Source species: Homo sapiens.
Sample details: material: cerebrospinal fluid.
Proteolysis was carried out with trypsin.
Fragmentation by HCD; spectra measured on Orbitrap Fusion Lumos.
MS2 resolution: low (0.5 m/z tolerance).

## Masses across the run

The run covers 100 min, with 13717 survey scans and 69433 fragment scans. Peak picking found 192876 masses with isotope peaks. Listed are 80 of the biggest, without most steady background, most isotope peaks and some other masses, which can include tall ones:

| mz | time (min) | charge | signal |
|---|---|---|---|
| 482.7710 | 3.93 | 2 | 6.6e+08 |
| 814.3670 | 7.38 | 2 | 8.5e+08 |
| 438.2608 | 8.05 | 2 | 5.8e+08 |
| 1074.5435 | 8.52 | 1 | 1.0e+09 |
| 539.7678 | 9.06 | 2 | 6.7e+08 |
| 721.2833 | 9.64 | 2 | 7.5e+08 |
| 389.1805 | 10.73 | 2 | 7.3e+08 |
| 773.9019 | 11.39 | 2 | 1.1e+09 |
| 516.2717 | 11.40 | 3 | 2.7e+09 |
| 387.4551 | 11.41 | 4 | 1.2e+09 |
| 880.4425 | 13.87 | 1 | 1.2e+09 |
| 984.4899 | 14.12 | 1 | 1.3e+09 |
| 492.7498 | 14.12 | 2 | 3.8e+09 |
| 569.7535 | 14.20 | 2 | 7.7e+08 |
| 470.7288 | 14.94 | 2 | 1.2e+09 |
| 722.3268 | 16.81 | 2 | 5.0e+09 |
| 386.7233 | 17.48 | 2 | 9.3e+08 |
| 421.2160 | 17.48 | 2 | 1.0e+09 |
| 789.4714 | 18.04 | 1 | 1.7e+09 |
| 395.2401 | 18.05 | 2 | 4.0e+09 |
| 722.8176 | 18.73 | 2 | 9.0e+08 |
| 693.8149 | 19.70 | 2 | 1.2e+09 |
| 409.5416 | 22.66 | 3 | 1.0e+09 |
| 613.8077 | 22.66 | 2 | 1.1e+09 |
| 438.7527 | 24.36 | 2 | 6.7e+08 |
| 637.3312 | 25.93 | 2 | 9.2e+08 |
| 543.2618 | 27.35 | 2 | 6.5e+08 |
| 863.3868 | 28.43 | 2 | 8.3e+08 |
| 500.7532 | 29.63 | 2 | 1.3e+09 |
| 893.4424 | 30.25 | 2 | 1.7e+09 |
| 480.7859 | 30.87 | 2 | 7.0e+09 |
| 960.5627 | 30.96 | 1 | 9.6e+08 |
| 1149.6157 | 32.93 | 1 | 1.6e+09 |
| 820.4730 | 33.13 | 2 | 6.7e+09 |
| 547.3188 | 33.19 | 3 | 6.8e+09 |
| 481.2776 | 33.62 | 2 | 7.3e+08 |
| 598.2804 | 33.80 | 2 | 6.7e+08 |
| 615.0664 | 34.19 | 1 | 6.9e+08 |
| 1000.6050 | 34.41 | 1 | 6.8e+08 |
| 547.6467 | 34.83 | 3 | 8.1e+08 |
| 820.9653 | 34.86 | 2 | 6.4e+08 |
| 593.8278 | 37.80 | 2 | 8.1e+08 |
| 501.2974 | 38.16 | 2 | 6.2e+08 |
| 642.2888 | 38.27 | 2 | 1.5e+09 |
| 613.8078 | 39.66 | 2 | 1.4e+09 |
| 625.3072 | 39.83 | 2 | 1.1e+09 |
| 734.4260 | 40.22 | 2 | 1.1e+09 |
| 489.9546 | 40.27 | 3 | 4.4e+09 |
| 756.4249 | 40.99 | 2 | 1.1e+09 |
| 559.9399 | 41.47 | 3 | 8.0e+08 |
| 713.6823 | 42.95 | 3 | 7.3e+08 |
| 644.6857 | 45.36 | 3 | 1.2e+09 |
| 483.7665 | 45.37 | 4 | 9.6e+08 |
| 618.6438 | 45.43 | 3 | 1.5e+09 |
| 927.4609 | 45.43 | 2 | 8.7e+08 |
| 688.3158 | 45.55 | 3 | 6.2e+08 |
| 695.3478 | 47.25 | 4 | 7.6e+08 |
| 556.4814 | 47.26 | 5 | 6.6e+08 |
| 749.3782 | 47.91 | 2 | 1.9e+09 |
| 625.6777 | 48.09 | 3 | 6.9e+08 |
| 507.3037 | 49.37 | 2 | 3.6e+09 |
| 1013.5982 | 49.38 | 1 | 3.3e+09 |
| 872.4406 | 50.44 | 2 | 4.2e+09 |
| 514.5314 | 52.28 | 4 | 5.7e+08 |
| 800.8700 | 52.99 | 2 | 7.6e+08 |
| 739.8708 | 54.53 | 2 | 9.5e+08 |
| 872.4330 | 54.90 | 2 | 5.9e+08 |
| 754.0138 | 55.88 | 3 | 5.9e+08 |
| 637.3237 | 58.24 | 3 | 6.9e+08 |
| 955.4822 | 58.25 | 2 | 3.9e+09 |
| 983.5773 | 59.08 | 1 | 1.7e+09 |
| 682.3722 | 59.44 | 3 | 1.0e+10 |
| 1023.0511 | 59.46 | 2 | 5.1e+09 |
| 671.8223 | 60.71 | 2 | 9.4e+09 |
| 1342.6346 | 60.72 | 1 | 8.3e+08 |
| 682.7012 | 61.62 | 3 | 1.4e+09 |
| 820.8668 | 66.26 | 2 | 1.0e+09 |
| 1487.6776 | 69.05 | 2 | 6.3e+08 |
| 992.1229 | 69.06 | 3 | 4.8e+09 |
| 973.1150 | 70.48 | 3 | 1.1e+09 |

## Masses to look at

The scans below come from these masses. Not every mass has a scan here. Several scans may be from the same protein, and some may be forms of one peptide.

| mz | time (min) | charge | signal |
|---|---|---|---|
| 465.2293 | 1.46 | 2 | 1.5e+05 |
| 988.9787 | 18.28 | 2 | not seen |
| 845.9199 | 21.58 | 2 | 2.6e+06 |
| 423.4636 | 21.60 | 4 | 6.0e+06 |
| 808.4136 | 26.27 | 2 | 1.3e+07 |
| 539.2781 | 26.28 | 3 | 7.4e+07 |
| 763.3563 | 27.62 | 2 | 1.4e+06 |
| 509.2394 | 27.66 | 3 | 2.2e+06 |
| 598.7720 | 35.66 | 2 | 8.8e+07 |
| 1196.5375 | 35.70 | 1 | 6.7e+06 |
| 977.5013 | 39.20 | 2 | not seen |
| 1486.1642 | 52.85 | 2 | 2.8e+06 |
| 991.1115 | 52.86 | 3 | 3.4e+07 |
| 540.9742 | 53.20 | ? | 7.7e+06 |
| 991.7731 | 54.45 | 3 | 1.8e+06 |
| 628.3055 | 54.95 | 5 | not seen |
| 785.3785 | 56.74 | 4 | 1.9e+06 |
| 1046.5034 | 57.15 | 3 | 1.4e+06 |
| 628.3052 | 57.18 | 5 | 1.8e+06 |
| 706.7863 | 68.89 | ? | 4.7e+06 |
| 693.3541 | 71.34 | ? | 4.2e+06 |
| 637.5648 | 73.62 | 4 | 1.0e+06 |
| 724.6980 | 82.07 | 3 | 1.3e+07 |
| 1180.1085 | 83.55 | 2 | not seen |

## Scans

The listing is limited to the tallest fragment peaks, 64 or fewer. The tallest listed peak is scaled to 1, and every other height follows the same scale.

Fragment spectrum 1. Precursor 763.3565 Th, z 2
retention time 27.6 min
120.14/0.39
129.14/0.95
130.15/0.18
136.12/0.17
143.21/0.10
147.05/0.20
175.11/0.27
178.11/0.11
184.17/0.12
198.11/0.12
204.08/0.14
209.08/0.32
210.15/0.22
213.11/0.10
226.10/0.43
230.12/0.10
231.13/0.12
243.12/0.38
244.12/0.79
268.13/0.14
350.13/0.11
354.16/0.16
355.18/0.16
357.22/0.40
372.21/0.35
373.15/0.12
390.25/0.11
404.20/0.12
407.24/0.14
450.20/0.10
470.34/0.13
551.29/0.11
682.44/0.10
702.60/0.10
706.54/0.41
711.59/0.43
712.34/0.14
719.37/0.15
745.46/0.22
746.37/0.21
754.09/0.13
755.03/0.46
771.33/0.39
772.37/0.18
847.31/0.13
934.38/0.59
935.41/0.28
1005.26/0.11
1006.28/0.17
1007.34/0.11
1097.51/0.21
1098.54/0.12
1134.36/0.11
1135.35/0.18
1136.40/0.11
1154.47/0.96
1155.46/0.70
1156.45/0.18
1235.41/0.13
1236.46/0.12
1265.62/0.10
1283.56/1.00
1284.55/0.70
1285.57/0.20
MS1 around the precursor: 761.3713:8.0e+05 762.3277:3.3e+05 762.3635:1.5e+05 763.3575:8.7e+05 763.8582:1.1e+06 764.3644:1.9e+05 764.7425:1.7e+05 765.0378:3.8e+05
Peaks accounted for: F immonium at 120.14, Y immonium at 136.12, y1 at 175.11, b2-NH3 at 226.10, b2 at 243.12, b3-H2O at 354.16, b3 at 372.21, b3 isotope at 373.15, y4 at 450.20, y5 at 551.29, y12 2+ at 706.54, y7 at 771.33, y7 isotope at 772.37, y8 at 934.38, y8 isotope at 935.41, y9 at 1097.51, y9 isotope at 1098.54, y10 at 1154.47, y10 isotope at 1155.46, y11 at 1283.56, y11 isotope at 1284.55
Likeliest peptide: NKEGYYGYTGAFR - 0.99
From: Serotransferrin (TF, P02787)

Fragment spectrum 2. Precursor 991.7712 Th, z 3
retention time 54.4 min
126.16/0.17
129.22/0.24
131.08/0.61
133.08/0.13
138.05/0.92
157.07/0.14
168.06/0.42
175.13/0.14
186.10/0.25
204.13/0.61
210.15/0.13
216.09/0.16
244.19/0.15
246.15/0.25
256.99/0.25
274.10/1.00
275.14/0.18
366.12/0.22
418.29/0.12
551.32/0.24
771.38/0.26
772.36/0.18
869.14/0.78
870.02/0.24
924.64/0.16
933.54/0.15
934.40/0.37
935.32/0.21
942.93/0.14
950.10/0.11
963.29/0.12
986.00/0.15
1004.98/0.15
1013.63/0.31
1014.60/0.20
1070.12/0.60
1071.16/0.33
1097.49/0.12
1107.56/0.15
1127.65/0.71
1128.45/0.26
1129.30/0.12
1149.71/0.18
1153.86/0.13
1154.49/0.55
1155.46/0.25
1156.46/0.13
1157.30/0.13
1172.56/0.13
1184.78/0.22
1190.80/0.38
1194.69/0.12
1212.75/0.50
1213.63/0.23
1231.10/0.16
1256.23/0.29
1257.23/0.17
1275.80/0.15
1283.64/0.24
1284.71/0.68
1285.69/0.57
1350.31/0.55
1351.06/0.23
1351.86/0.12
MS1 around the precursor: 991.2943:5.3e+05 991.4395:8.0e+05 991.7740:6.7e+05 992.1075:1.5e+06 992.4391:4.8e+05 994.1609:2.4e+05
Peaks accounted for: y1-H2O at 157.07, y1 at 175.13, a2 at 246.15, b2 at 274.10, y5 at 551.32, y7 at 771.38, y15 2+ at 869.14, y16-H2O 2+ at 924.64, y16 2+ at 933.54, y8 at 934.40, y8 isotope at 935.32, y17 2+ at 1013.63, y18 2+ at 1070.12, y9 at 1097.49, b10 at 1107.56, y19 2+ at 1127.65, y10 at 1154.49, y10 isotope at 1155.46, y21 2+ at 1212.75, y22 2+ at 1256.23, y11 at 1283.64, y23 2+ at 1284.71, y24 2+ at 1350.31
Likeliest peptide: LC[Carbamidomethyl]MGSGLN[Deamidated]LC[Carbamidomethyl]EPNNKEGYYGYTGAFR at M+1 - 0.80 or LC[Carbamidomethyl]MGSGLNLC[Carbamidomethyl]EPN[Deamidated]NKEGYYGYTGAFR at M+1 - 0.05
From: Serotransferrin (TF, P02787)

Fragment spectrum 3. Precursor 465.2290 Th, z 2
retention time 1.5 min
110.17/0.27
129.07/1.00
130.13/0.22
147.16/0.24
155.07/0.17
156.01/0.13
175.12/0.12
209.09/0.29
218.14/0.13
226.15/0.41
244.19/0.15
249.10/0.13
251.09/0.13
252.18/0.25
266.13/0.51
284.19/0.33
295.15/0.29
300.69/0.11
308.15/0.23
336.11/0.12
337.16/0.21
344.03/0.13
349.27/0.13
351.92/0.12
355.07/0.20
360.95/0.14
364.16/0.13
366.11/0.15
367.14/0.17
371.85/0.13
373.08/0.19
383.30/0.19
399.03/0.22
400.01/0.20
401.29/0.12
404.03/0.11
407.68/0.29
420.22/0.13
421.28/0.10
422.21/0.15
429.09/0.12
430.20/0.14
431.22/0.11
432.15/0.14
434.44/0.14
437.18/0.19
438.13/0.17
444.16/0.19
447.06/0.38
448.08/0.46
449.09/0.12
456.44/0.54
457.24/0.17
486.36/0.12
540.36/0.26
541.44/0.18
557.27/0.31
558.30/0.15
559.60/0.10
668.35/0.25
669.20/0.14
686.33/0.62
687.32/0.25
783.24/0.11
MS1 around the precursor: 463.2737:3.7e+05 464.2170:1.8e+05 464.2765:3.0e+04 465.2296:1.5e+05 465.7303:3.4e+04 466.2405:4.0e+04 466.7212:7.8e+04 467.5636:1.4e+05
Peaks accounted for: H immonium at 110.17, y1-H2O at 129.07, y1 at 147.16, b2-H2O at 226.15, b2 at 244.19, y2-H2O at 266.13, y2 at 284.19, b3-H2O at 355.07, b3 at 373.08, y3 at 383.30, b4 at 444.16, prec-H2O 2+ at 456.44, y4 at 486.36, y5 at 557.27, y5 isotope at 558.30, y6 at 686.33, y6 isotope at 687.32, b7 at 783.24
Likeliest peptide: DKEACVHK - 0.99
From: Serotransferrin (TF, P02787)

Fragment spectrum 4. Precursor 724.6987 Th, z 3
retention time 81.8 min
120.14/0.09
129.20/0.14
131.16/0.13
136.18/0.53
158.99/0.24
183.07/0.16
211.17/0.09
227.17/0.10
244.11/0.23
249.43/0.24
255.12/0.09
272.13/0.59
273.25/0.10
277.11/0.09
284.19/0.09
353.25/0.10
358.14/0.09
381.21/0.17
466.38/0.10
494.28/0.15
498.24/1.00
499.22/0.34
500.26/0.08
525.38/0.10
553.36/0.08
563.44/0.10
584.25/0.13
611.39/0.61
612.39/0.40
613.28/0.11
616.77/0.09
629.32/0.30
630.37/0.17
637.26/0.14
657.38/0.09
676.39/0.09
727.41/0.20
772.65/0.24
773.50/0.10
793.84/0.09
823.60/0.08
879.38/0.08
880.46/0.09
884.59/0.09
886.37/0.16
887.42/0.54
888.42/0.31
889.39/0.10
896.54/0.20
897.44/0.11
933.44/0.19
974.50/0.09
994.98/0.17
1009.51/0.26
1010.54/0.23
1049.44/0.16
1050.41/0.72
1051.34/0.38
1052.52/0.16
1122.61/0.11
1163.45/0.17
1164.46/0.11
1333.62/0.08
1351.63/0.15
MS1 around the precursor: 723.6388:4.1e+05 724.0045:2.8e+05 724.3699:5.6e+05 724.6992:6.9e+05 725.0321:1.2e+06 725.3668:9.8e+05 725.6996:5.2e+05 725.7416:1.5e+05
Peaks accounted for: no ion series assigned
Likeliest peptide: unidentified

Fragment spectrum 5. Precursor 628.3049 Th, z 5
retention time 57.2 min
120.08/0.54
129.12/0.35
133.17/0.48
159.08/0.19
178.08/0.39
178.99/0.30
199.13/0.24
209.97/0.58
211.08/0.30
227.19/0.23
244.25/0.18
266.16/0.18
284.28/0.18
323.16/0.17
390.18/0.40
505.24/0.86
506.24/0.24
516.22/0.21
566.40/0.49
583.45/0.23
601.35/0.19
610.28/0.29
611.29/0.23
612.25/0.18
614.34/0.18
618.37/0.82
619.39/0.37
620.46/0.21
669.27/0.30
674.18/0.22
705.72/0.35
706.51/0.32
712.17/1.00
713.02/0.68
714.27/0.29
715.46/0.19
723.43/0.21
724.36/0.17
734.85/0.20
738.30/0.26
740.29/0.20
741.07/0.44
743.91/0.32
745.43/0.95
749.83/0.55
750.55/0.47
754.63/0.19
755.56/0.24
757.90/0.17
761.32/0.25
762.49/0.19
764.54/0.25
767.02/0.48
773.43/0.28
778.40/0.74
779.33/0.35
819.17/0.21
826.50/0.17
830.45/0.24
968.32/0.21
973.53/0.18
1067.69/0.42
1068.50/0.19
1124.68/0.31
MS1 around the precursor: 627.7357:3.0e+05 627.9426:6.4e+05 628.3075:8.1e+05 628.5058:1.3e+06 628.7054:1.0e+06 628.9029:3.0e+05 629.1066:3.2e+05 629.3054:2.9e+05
Peaks accounted for: F immonium at 120.08, y3 at 390.18, y4 at 505.24, y4 isotope at 506.24, y5-NH3 at 601.35, y5 at 618.37, y5 isotope at 619.39, b17 3+ at 669.27, b18 3+ at 712.17, b19 3+ at 749.83, y6-NH3 at 761.32, y6 at 778.40, y6 isotope at 779.33, b7 at 830.45, b18 2+ at 1067.69
Likeliest peptide: HSTIFEN[Deamidated]LANKADRDQYELLC[Carbamidomethyl]LDNTR - 0.55 or HSTIFENLAN[Deamidated]KADRDQYELLC[Carbamidomethyl]LDNTR - 0.10 or HSTIFENLANKADRDQ[Deamidated]YELLC[Carbamidomethyl]LDNTR - 0.10 or HSTIFENLANKADR[Deamidated]DQYELLC[Carbamidomethyl]LDNTR - 0.05
The peaks do not settle the modification site.
From: Serotransferrin (TF, P02787)

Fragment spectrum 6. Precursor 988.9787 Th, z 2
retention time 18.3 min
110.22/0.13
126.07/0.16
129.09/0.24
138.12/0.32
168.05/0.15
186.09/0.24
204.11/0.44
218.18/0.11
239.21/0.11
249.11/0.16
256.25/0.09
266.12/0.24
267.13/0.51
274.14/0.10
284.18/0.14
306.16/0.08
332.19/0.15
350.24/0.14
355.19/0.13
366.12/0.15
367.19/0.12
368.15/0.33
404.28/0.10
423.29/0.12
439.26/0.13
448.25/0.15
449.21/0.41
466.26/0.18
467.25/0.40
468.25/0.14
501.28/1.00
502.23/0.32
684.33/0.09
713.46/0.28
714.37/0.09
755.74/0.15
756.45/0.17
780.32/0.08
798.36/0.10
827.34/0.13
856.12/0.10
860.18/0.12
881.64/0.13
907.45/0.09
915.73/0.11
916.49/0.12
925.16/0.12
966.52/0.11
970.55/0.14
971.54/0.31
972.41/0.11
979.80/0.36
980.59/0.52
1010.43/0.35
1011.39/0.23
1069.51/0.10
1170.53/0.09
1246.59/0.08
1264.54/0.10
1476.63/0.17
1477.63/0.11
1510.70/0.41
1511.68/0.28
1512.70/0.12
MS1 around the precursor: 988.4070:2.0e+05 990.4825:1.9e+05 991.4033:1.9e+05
Peaks accounted for: y1-H2O at 129.09, y2 at 218.18, a2 at 239.21, b2-H2O at 249.11, b2 at 267.13, b3-H2O at 350.24, b3 at 368.15, y3 at 404.28, a4 at 439.26, b4-H2O at 449.21, b4 at 467.25, b4 isotope at 468.25, y4 at 501.28, y4 isotope at 502.23, y6 at 713.46, y6 isotope at 714.37, y7 at 827.34, y16 2+ at 856.12, prec-H2O 2+ at 979.80, y10 at 1069.51, y11 at 1170.53, b12-H2O at 1246.59, b12 at 1264.54, b14 at 1476.63, b14 isotope at 1477.63, y14 at 1510.70, y14 isotope at 1511.68
Likeliest peptide: HQ[Deamidated]TVPQ[Deamidated]NTGGKNPDPWAK - 0.65 or HQ[Deamidated]TVPQN[Deamidated]TGGKNPDPWAK - 0.30
The peaks do not settle the modification site.
From: Serotransferrin (TF, P02787)

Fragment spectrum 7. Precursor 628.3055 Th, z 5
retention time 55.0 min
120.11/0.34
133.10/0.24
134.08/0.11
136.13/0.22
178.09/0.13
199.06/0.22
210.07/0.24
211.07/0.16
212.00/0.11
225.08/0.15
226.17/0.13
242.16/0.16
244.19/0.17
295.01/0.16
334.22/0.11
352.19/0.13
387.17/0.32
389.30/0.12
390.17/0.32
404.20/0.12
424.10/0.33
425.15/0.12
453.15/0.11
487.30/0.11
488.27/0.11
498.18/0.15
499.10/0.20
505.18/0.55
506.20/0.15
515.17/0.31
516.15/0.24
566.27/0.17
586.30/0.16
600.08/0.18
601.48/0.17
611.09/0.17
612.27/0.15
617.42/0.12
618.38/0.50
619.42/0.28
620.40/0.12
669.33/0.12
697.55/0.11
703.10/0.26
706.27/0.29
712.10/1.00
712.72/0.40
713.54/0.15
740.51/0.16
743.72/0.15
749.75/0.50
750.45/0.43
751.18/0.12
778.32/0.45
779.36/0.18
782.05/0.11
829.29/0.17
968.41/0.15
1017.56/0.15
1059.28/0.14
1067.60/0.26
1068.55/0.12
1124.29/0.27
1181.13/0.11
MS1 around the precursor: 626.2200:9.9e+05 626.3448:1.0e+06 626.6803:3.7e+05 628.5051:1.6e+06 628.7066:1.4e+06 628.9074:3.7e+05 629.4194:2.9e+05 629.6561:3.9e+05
Peaks accounted for: F immonium at 120.11, Y immonium at 136.13, b2 at 225.08, y3 at 390.17, y4 at 505.18, y4 isotope at 506.20, b5 at 586.30, y5 at 618.38, b18 3+ at 712.10, b19 3+ at 749.75, y6 at 778.32, y6 isotope at 779.36, b7 at 829.29, b18 2+ at 1067.60, b19 2+ at 1124.29
Likeliest peptide: HSTIFENLANKADRDQ[Deamidated]YELLC[Carbamidomethyl]LDNTR - 0.15 or HSTIFENLAN[Deamidated]KADRDQYELLC[Carbamidomethyl]LDNTR - 0.15 or HSTIFENLANKADR[Deamidated]DQYELLC[Carbamidomethyl]LDNTR - 0.05
The peaks do not settle the modification site.
From: Serotransferrin (TF, P02787), if the peptide is right

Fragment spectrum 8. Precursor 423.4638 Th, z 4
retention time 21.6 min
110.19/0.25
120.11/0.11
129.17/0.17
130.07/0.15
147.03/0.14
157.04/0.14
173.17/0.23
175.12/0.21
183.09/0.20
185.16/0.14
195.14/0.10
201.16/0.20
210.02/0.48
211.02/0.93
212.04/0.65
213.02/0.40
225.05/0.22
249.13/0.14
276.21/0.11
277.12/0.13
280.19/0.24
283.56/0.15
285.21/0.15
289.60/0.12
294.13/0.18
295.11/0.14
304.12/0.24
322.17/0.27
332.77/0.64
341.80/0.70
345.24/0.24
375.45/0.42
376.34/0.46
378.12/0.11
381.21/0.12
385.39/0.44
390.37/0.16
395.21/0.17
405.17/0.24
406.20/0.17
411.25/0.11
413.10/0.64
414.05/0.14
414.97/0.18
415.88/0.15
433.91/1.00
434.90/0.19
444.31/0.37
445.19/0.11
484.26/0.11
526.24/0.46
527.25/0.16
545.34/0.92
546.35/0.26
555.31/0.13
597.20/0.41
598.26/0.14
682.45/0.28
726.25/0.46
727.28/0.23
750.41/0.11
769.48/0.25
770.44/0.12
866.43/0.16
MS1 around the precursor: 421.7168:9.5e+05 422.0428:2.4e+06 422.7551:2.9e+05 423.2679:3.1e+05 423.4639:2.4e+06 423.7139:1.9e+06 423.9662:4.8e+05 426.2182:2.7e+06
Peaks accounted for: H immonium at 110.19, y3 2+ at 173.17, y1 at 175.12, y6 2+ at 341.80, y3 at 345.24, y7 2+ at 385.39, b3 at 413.10, b3 isotope at 414.05, y8 2+ at 433.91, y4 at 444.31, y4 isotope at 445.19, b4 at 526.24, b4 isotope at 527.25, y5 at 545.34, y5 isotope at 546.35, b5 at 597.20, b5 isotope at 598.26, y6 at 682.45, b6 at 726.25, b6 isotope at 727.28, y7 at 769.48, y7 isotope at 770.44, y8 at 866.43
Likeliest peptide: DC[Carbamidomethyl]HLAQ[Deamidated]VPSHTVVAR - 0.90
From: Serotransferrin (TF, P02787)

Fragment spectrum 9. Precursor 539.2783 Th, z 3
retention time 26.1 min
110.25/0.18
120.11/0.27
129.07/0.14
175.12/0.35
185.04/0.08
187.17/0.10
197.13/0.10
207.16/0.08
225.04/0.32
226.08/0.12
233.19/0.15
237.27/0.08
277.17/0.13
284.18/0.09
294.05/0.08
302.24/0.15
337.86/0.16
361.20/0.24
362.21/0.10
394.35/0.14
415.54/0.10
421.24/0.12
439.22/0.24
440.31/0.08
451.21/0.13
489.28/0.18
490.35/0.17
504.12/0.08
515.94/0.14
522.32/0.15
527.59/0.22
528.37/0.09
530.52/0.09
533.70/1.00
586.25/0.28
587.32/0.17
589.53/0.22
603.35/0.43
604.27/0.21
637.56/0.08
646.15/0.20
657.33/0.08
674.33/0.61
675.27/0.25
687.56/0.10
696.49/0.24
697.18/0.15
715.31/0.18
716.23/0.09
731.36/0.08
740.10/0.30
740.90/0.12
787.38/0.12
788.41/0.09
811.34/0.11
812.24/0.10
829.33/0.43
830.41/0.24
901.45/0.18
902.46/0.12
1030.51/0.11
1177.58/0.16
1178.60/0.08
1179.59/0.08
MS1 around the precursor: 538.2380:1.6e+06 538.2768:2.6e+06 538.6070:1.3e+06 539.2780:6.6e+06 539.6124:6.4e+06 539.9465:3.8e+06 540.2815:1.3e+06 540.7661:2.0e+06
Peaks accounted for: F immonium at 120.11, y1 at 175.12, a2 at 197.13, b2-H2O at 207.16, b2 at 225.04, b5 2+ at 294.05, y5 2+ at 302.24, y6 2+ at 337.86, y3 at 361.20, y7 2+ at 394.35, b4-H2O at 421.24, b4 at 439.22, b4 isotope at 440.31, y8 2+ at 451.21, y4 at 489.28, y9 2+ at 515.94, b5 at 586.25, y10 2+ at 589.53, y5 at 603.35, y5 isotope at 604.27, y11 2+ at 646.15, y6-NH3 at 657.33, y6 at 674.33, y6 isotope at 675.27, y12 2+ at 696.49, b6 at 715.31, b6 isotope at 716.23, y13 2+ at 740.10, y7 at 787.38, b7-H2O at 811.34, b7 at 829.33, b7 isotope at 830.41, y8 at 901.45, y8 isotope at 902.46, y9 at 1030.51, y10 at 1177.58, y10 isotope at 1178.60
Likeliest peptide: HSTIFENLANKADR - 0.99
From: Serotransferrin (TF, P02787)

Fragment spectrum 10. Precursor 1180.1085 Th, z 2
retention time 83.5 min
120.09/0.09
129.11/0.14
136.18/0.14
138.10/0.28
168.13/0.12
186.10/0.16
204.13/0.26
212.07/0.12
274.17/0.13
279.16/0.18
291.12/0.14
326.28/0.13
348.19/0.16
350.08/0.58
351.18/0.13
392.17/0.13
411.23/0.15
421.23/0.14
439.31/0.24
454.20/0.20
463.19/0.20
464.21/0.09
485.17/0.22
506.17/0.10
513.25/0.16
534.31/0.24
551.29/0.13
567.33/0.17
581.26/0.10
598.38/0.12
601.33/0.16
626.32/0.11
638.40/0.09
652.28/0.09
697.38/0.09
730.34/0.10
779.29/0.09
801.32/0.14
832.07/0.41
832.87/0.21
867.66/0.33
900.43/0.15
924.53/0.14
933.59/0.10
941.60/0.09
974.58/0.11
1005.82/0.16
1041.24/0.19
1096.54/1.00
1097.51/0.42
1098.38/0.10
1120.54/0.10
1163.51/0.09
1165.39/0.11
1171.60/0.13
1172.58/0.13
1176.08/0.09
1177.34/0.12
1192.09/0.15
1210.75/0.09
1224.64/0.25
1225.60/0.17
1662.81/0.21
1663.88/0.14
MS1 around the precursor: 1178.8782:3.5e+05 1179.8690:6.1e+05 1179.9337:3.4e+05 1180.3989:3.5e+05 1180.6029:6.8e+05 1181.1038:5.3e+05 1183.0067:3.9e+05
Peaks accounted for: F immonium at 120.09, y1-H2O at 129.11, y3-NH3 at 274.17, b2 at 279.16, y3 at 291.12, b3 at 350.08, b3 isotope at 351.18, y4 at 454.20, a4 at 485.17, b4 at 513.25, y5 at 601.33, b5 at 626.32, b6 at 697.38, y6 at 730.34, y7 at 801.32, y15 2+ at 832.07, y16 2+ at 867.66, y8 at 900.43, y19 2+ at 1041.24, y10 at 1096.54, y10 isotope at 1097.51, y11 at 1224.64, y11 isotope at 1225.60, y15 at 1662.81, y15 isotope at 1663.88
Likeliest peptide: YDAYLAPNNLKPVVAEFYGSK - 0.90
From: Serotransferrin (TF, P02787)

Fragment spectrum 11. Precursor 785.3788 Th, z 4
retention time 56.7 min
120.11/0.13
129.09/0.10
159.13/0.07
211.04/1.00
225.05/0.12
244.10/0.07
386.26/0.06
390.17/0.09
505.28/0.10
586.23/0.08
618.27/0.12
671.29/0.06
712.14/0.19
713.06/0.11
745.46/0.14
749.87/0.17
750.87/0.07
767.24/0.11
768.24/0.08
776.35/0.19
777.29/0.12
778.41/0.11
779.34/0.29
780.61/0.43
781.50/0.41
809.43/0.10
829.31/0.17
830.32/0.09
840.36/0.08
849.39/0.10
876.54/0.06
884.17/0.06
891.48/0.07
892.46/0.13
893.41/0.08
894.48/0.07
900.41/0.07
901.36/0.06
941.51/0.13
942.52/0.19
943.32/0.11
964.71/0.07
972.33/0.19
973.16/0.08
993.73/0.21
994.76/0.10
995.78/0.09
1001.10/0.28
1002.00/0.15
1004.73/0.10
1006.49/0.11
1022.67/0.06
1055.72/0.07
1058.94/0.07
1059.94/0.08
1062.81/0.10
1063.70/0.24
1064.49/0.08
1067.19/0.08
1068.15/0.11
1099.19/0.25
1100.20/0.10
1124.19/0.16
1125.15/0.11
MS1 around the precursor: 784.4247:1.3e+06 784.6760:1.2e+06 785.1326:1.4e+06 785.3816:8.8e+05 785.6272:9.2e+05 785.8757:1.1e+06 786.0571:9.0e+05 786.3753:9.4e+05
Peaks accounted for: F immonium at 120.11, b4-H2O 2+ at 211.04, b2 at 225.05, y3 at 390.17, y4 at 505.28, b5 at 586.23, y5 at 618.27, y16 3+ at 671.29, prec-H2O 4+ at 780.61, b7 at 829.31, b7 isotope at 830.32, y13 2+ at 849.39, y7 at 891.48, y22 3+ at 900.41, b8 at 942.52, y25 3+ at 1001.10, b19 2+ at 1124.19
Likeliest peptide: HSTIFENLANKADRDQ[Deamidated]YELLC[Carbamidomethyl]LDNTR at M+1 - 0.50 or HSTIFENLAN[Deamidated]KADRDQ[Deamidated]YELLC[Carbamidomethyl]LDNTR - 0.25 or HSTIFENLANKADR[Deamidated]DQ[Deamidated]YELLC[Carbamidomethyl]LDNTR - 0.10
From: Serotransferrin (TF, P02787)

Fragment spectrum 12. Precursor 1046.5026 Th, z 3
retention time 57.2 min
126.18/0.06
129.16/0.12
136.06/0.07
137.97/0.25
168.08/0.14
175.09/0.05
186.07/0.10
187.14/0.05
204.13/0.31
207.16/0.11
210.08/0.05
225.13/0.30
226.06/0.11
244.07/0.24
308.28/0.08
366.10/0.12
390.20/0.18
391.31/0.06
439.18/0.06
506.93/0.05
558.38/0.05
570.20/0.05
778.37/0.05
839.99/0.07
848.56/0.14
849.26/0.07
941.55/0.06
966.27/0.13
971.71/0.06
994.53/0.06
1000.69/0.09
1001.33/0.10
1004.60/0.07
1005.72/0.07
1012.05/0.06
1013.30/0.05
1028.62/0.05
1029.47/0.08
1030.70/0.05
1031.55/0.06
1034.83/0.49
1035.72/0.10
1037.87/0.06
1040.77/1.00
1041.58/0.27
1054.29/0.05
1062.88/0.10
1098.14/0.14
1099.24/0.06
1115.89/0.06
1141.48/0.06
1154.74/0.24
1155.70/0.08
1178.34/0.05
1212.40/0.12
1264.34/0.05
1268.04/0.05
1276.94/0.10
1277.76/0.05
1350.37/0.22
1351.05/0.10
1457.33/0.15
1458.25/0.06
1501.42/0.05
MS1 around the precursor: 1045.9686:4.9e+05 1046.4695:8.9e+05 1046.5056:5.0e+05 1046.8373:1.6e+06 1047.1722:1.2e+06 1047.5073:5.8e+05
Peaks accounted for: Y immonium at 136.06, y1 at 175.09, b2-H2O at 207.16, b2 at 225.13, b3-H2O at 308.28, y3 at 390.20, y3 isotope at 391.31, b4 at 439.18, y6 at 778.37, y13 2+ or b15-H2O 2+ at 848.56, y15 2+ at 941.55, y8 at 1004.60, prec-H2O 3+ at 1040.77, y17 2+ at 1062.88, y20 2+ at 1212.40, y21 2+ at 1276.94, y22 2+ at 1350.37, y24 2+ at 1457.33
Likeliest peptide: HSTIFENLAN[Deamidated]KADRDQYELLC[Carbamidomethyl]LDNTR - 0.50 or HSTIFENLANKADRDQ[Deamidated]YELLC[Carbamidomethyl]LDNTR - 0.25 or HSTIFEN[Deamidated]LANKADRDQYELLC[Carbamidomethyl]LDNTR - 0.20
The peaks do not settle the modification site.
From: Serotransferrin (TF, P02787)

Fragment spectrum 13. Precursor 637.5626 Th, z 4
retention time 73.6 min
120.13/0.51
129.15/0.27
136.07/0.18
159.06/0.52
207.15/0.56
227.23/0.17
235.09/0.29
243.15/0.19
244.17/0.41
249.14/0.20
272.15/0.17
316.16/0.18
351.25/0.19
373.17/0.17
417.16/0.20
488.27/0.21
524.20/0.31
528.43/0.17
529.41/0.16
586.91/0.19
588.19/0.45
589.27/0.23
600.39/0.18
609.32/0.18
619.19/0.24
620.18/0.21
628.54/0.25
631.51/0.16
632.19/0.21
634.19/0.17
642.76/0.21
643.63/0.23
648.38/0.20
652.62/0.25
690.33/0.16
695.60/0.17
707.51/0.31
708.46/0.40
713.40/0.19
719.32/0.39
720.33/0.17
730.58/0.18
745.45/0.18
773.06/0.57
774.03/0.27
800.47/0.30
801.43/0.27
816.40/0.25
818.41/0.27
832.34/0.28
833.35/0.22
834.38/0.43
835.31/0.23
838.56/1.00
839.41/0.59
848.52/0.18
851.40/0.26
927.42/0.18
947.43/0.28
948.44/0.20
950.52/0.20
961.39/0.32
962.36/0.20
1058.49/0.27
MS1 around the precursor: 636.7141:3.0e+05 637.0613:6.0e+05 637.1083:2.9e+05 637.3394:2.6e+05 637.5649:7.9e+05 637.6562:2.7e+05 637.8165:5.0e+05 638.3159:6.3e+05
Peaks accounted for: F immonium at 120.13, y1-H2O at 129.15, W immonium at 159.06, a2 at 207.15, b2 at 235.09, y3 at 351.25, y4 at 488.27, b6-H2O at 588.19, y11 2+ at 642.76, y12 2+ at 707.51, y6 at 745.45, y13 2+ at 800.47, y7 at 816.40, b8 at 834.38, b8 isotope at 835.31, y8-NH3 at 927.42, b9 at 947.43, b9 isotope at 948.44, y9 at 1058.49
Likeliest peptide: SM[Oxidation]GGKEDLIWELLNQAQEHFGK at M+1 - 0.85
From: Serotransferrin (TF, P02787)

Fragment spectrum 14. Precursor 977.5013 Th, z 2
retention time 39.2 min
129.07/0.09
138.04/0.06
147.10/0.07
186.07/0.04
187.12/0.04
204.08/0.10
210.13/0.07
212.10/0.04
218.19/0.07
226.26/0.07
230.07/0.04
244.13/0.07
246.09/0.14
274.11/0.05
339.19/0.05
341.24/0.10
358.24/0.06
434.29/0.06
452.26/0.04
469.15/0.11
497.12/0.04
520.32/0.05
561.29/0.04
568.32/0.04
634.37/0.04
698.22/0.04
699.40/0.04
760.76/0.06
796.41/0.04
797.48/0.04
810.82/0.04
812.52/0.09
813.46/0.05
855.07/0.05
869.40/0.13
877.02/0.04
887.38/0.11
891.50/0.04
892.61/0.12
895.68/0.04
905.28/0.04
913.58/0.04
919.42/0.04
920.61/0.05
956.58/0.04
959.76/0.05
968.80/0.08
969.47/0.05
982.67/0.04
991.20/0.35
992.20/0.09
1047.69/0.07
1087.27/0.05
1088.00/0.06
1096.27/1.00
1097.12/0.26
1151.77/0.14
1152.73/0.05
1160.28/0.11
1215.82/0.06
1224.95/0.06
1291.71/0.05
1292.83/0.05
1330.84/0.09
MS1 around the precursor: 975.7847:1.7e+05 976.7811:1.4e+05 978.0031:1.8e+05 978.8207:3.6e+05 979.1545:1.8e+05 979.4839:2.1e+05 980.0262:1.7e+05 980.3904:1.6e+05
Peaks accounted for: y1-H2O at 129.07, y1 at 147.10, y2 at 218.19, y4 at 434.29, b5 at 561.29, y6 at 634.37, b14 2+ at 812.52, y15 2+ or b15 2+ at 869.40, prec-H2O 2+ at 968.80
Likeliest peptide: SETKDLLFRDDTVCLAK - 0.60
From: Serotransferrin (TF, P02787), if the peptide is right

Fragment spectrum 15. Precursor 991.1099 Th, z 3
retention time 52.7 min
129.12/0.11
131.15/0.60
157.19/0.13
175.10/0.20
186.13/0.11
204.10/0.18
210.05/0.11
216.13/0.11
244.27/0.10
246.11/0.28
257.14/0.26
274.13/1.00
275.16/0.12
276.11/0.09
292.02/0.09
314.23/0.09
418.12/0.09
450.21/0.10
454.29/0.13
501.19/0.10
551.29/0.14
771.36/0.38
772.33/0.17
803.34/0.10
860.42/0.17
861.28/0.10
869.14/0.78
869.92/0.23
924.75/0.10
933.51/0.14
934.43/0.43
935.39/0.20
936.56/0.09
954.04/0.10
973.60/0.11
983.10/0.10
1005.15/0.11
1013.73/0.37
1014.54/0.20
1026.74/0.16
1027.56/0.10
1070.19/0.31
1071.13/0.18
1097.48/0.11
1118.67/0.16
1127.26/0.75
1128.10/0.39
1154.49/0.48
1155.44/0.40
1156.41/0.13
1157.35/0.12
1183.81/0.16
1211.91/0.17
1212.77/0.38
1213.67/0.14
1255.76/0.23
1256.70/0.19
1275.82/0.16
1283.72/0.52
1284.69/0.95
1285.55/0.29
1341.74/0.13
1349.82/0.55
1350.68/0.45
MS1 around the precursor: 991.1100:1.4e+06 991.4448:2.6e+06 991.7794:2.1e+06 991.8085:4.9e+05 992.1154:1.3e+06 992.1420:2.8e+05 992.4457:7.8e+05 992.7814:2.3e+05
Against scan 1, this peptide measures about 1445.61 Da heavier. Recurring here: that scan's y1, y4, y5, y7, y8, y9, y10 and y11.
Peaks accounted for: y1-H2O at 157.19, y1 at 175.10, a2 at 246.11, b2 at 274.13, y4 at 450.21, y5 at 551.29, y7 at 771.36, y7 isotope at 772.33, y15 2+ at 869.14, y16 2+ at 933.51, y8 at 934.43, y8 isotope at 935.39, y17 2+ at 1013.73, y18 2+ at 1070.19, y9 at 1097.48, y19 2+ at 1127.26, y10 at 1154.49, y10 isotope at 1155.44, y20 2+ at 1183.81, y21 2+ at 1211.91, y22 2+ at 1255.76, y11 at 1283.72, y24 2+ at 1349.82
Likeliest peptide: LC[Carbamidomethyl]MGSGLNLC[Carbamidomethyl]EPNNKEGYYGYTGAFR - 0.99
From: Serotransferrin (TF, P02787)

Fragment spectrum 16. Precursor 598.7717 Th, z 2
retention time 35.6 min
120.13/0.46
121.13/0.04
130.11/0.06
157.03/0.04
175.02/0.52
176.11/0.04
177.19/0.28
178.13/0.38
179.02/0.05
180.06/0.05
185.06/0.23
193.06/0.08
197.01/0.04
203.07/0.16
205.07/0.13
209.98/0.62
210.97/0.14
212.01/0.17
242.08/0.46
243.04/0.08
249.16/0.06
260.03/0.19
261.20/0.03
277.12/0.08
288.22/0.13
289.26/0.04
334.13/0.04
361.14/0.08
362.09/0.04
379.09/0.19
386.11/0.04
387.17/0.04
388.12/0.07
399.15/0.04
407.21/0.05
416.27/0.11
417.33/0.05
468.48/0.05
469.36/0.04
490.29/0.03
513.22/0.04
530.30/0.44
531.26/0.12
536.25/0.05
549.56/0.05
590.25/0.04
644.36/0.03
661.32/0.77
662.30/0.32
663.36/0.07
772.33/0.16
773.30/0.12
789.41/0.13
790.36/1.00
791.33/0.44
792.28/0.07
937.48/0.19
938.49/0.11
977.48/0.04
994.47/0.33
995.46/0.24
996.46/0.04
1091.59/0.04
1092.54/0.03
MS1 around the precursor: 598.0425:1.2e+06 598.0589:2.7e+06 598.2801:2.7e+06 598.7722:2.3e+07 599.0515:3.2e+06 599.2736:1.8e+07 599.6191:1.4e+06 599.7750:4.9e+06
Peaks accounted for: F immonium at 120.13, y1-H2O at 157.03, a2 or y1 at 175.02, b2-H2O at 185.06, b2 at 203.07, b3-H2O at 242.08, b3 at 260.03, y2 at 288.22, a4 at 379.09, y3-NH3 at 399.15, b4 at 407.21, y3 at 416.27, y4-NH3 at 513.22, y4 at 530.30, y4 isotope at 531.26, b5 at 536.25, y5-NH3 at 644.36, y5 at 661.32, y5 isotope at 662.30, y6-H2O at 772.33, y6 at 790.36, y6 isotope at 791.33, y7 at 937.48, y7 isotope at 938.49, y8-NH3 at 977.48, y8 at 994.47, y8 isotope at 995.46
Likeliest peptide: DSGFQ[Deamidated]MNQLR - 0.90
From: Serotransferrin (TF, P02787)

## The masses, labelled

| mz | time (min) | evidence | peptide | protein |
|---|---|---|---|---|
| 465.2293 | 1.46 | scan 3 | DKEACVHK | TF |
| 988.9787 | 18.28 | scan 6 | HQ[Deamidated]TVPQ[Deamidated]NTGGKNPDPWAK (site uncertain) | TF |
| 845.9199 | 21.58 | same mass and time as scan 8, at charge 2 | DC[Carbamidomethyl]HLAQ[Deamidated]VPSHTVVAR | TF |
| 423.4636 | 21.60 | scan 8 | DC[Carbamidomethyl]HLAQ[Deamidated]VPSHTVVAR | TF |
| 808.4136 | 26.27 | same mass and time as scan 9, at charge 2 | HSTIFENLANKADR | TF |
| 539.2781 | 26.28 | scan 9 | HSTIFENLANKADR | TF |
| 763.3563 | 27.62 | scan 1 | NKEGYYGYTGAFR | TF |
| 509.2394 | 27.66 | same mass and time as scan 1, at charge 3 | NKEGYYGYTGAFR | TF |
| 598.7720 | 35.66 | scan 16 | DSGFQ[Deamidated]MNQLR | TF |
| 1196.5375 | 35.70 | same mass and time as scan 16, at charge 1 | DSGFQ[Deamidated]MNQLR | TF |
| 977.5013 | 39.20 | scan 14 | SETKDLLFRDDTVCLAK (uncertain) | TF, if the peptide is right |
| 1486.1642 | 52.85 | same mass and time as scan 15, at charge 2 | LC[Carbamidomethyl]MGSGLNLC[Carbamidomethyl]EPNNKEGYYGYTGAFR | TF |
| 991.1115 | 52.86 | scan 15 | LC[Carbamidomethyl]MGSGLNLC[Carbamidomethyl]EPNNKEGYYGYTGAFR | TF |
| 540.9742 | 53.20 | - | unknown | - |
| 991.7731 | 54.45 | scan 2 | LC[Carbamidomethyl]MGSGLN[Deamidated]LC[Carbamidomethyl]EPNNKEGYYGYTGAFR at M+1 (uncertain) | TF |
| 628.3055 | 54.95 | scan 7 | HSTIFENLANKADRDQ[Deamidated]YELLC[Carbamidomethyl]LDNTR (only a guess) | TF, if the peptide is right |
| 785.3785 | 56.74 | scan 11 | HSTIFENLANKADRDQ[Deamidated]YELLC[Carbamidomethyl]LDNTR at M+1 (modification uncertain) | TF |
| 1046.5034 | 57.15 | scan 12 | HSTIFENLAN[Deamidated]KADRDQYELLC[Carbamidomethyl]LDNTR (site uncertain) | TF |
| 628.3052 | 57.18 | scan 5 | HSTIFEN[Deamidated]LANKADRDQYELLC[Carbamidomethyl]LDNTR (site uncertain) | TF |
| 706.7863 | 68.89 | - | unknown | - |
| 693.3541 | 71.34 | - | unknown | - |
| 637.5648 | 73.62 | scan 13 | SM[Oxidation]GGKEDLIWELLNQAQEHFGK at M+1 | TF |
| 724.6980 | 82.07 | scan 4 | unknown | - |
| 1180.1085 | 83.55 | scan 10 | YDAYLAPNNLKPVVAEFYGSK | TF |

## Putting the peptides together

- Scans 1, 2, 3, 5, 6, 8, 9, 10, 11, 12, 13, 15 and 16: 10 peptides of Serotransferrin (TF, P02787). These scans cover residues 87-107, 123-132, 226-251, 259-295, 516-541, 554-571 and 611-618 of its 698 residues. Scans 7 and 14 may belong here too.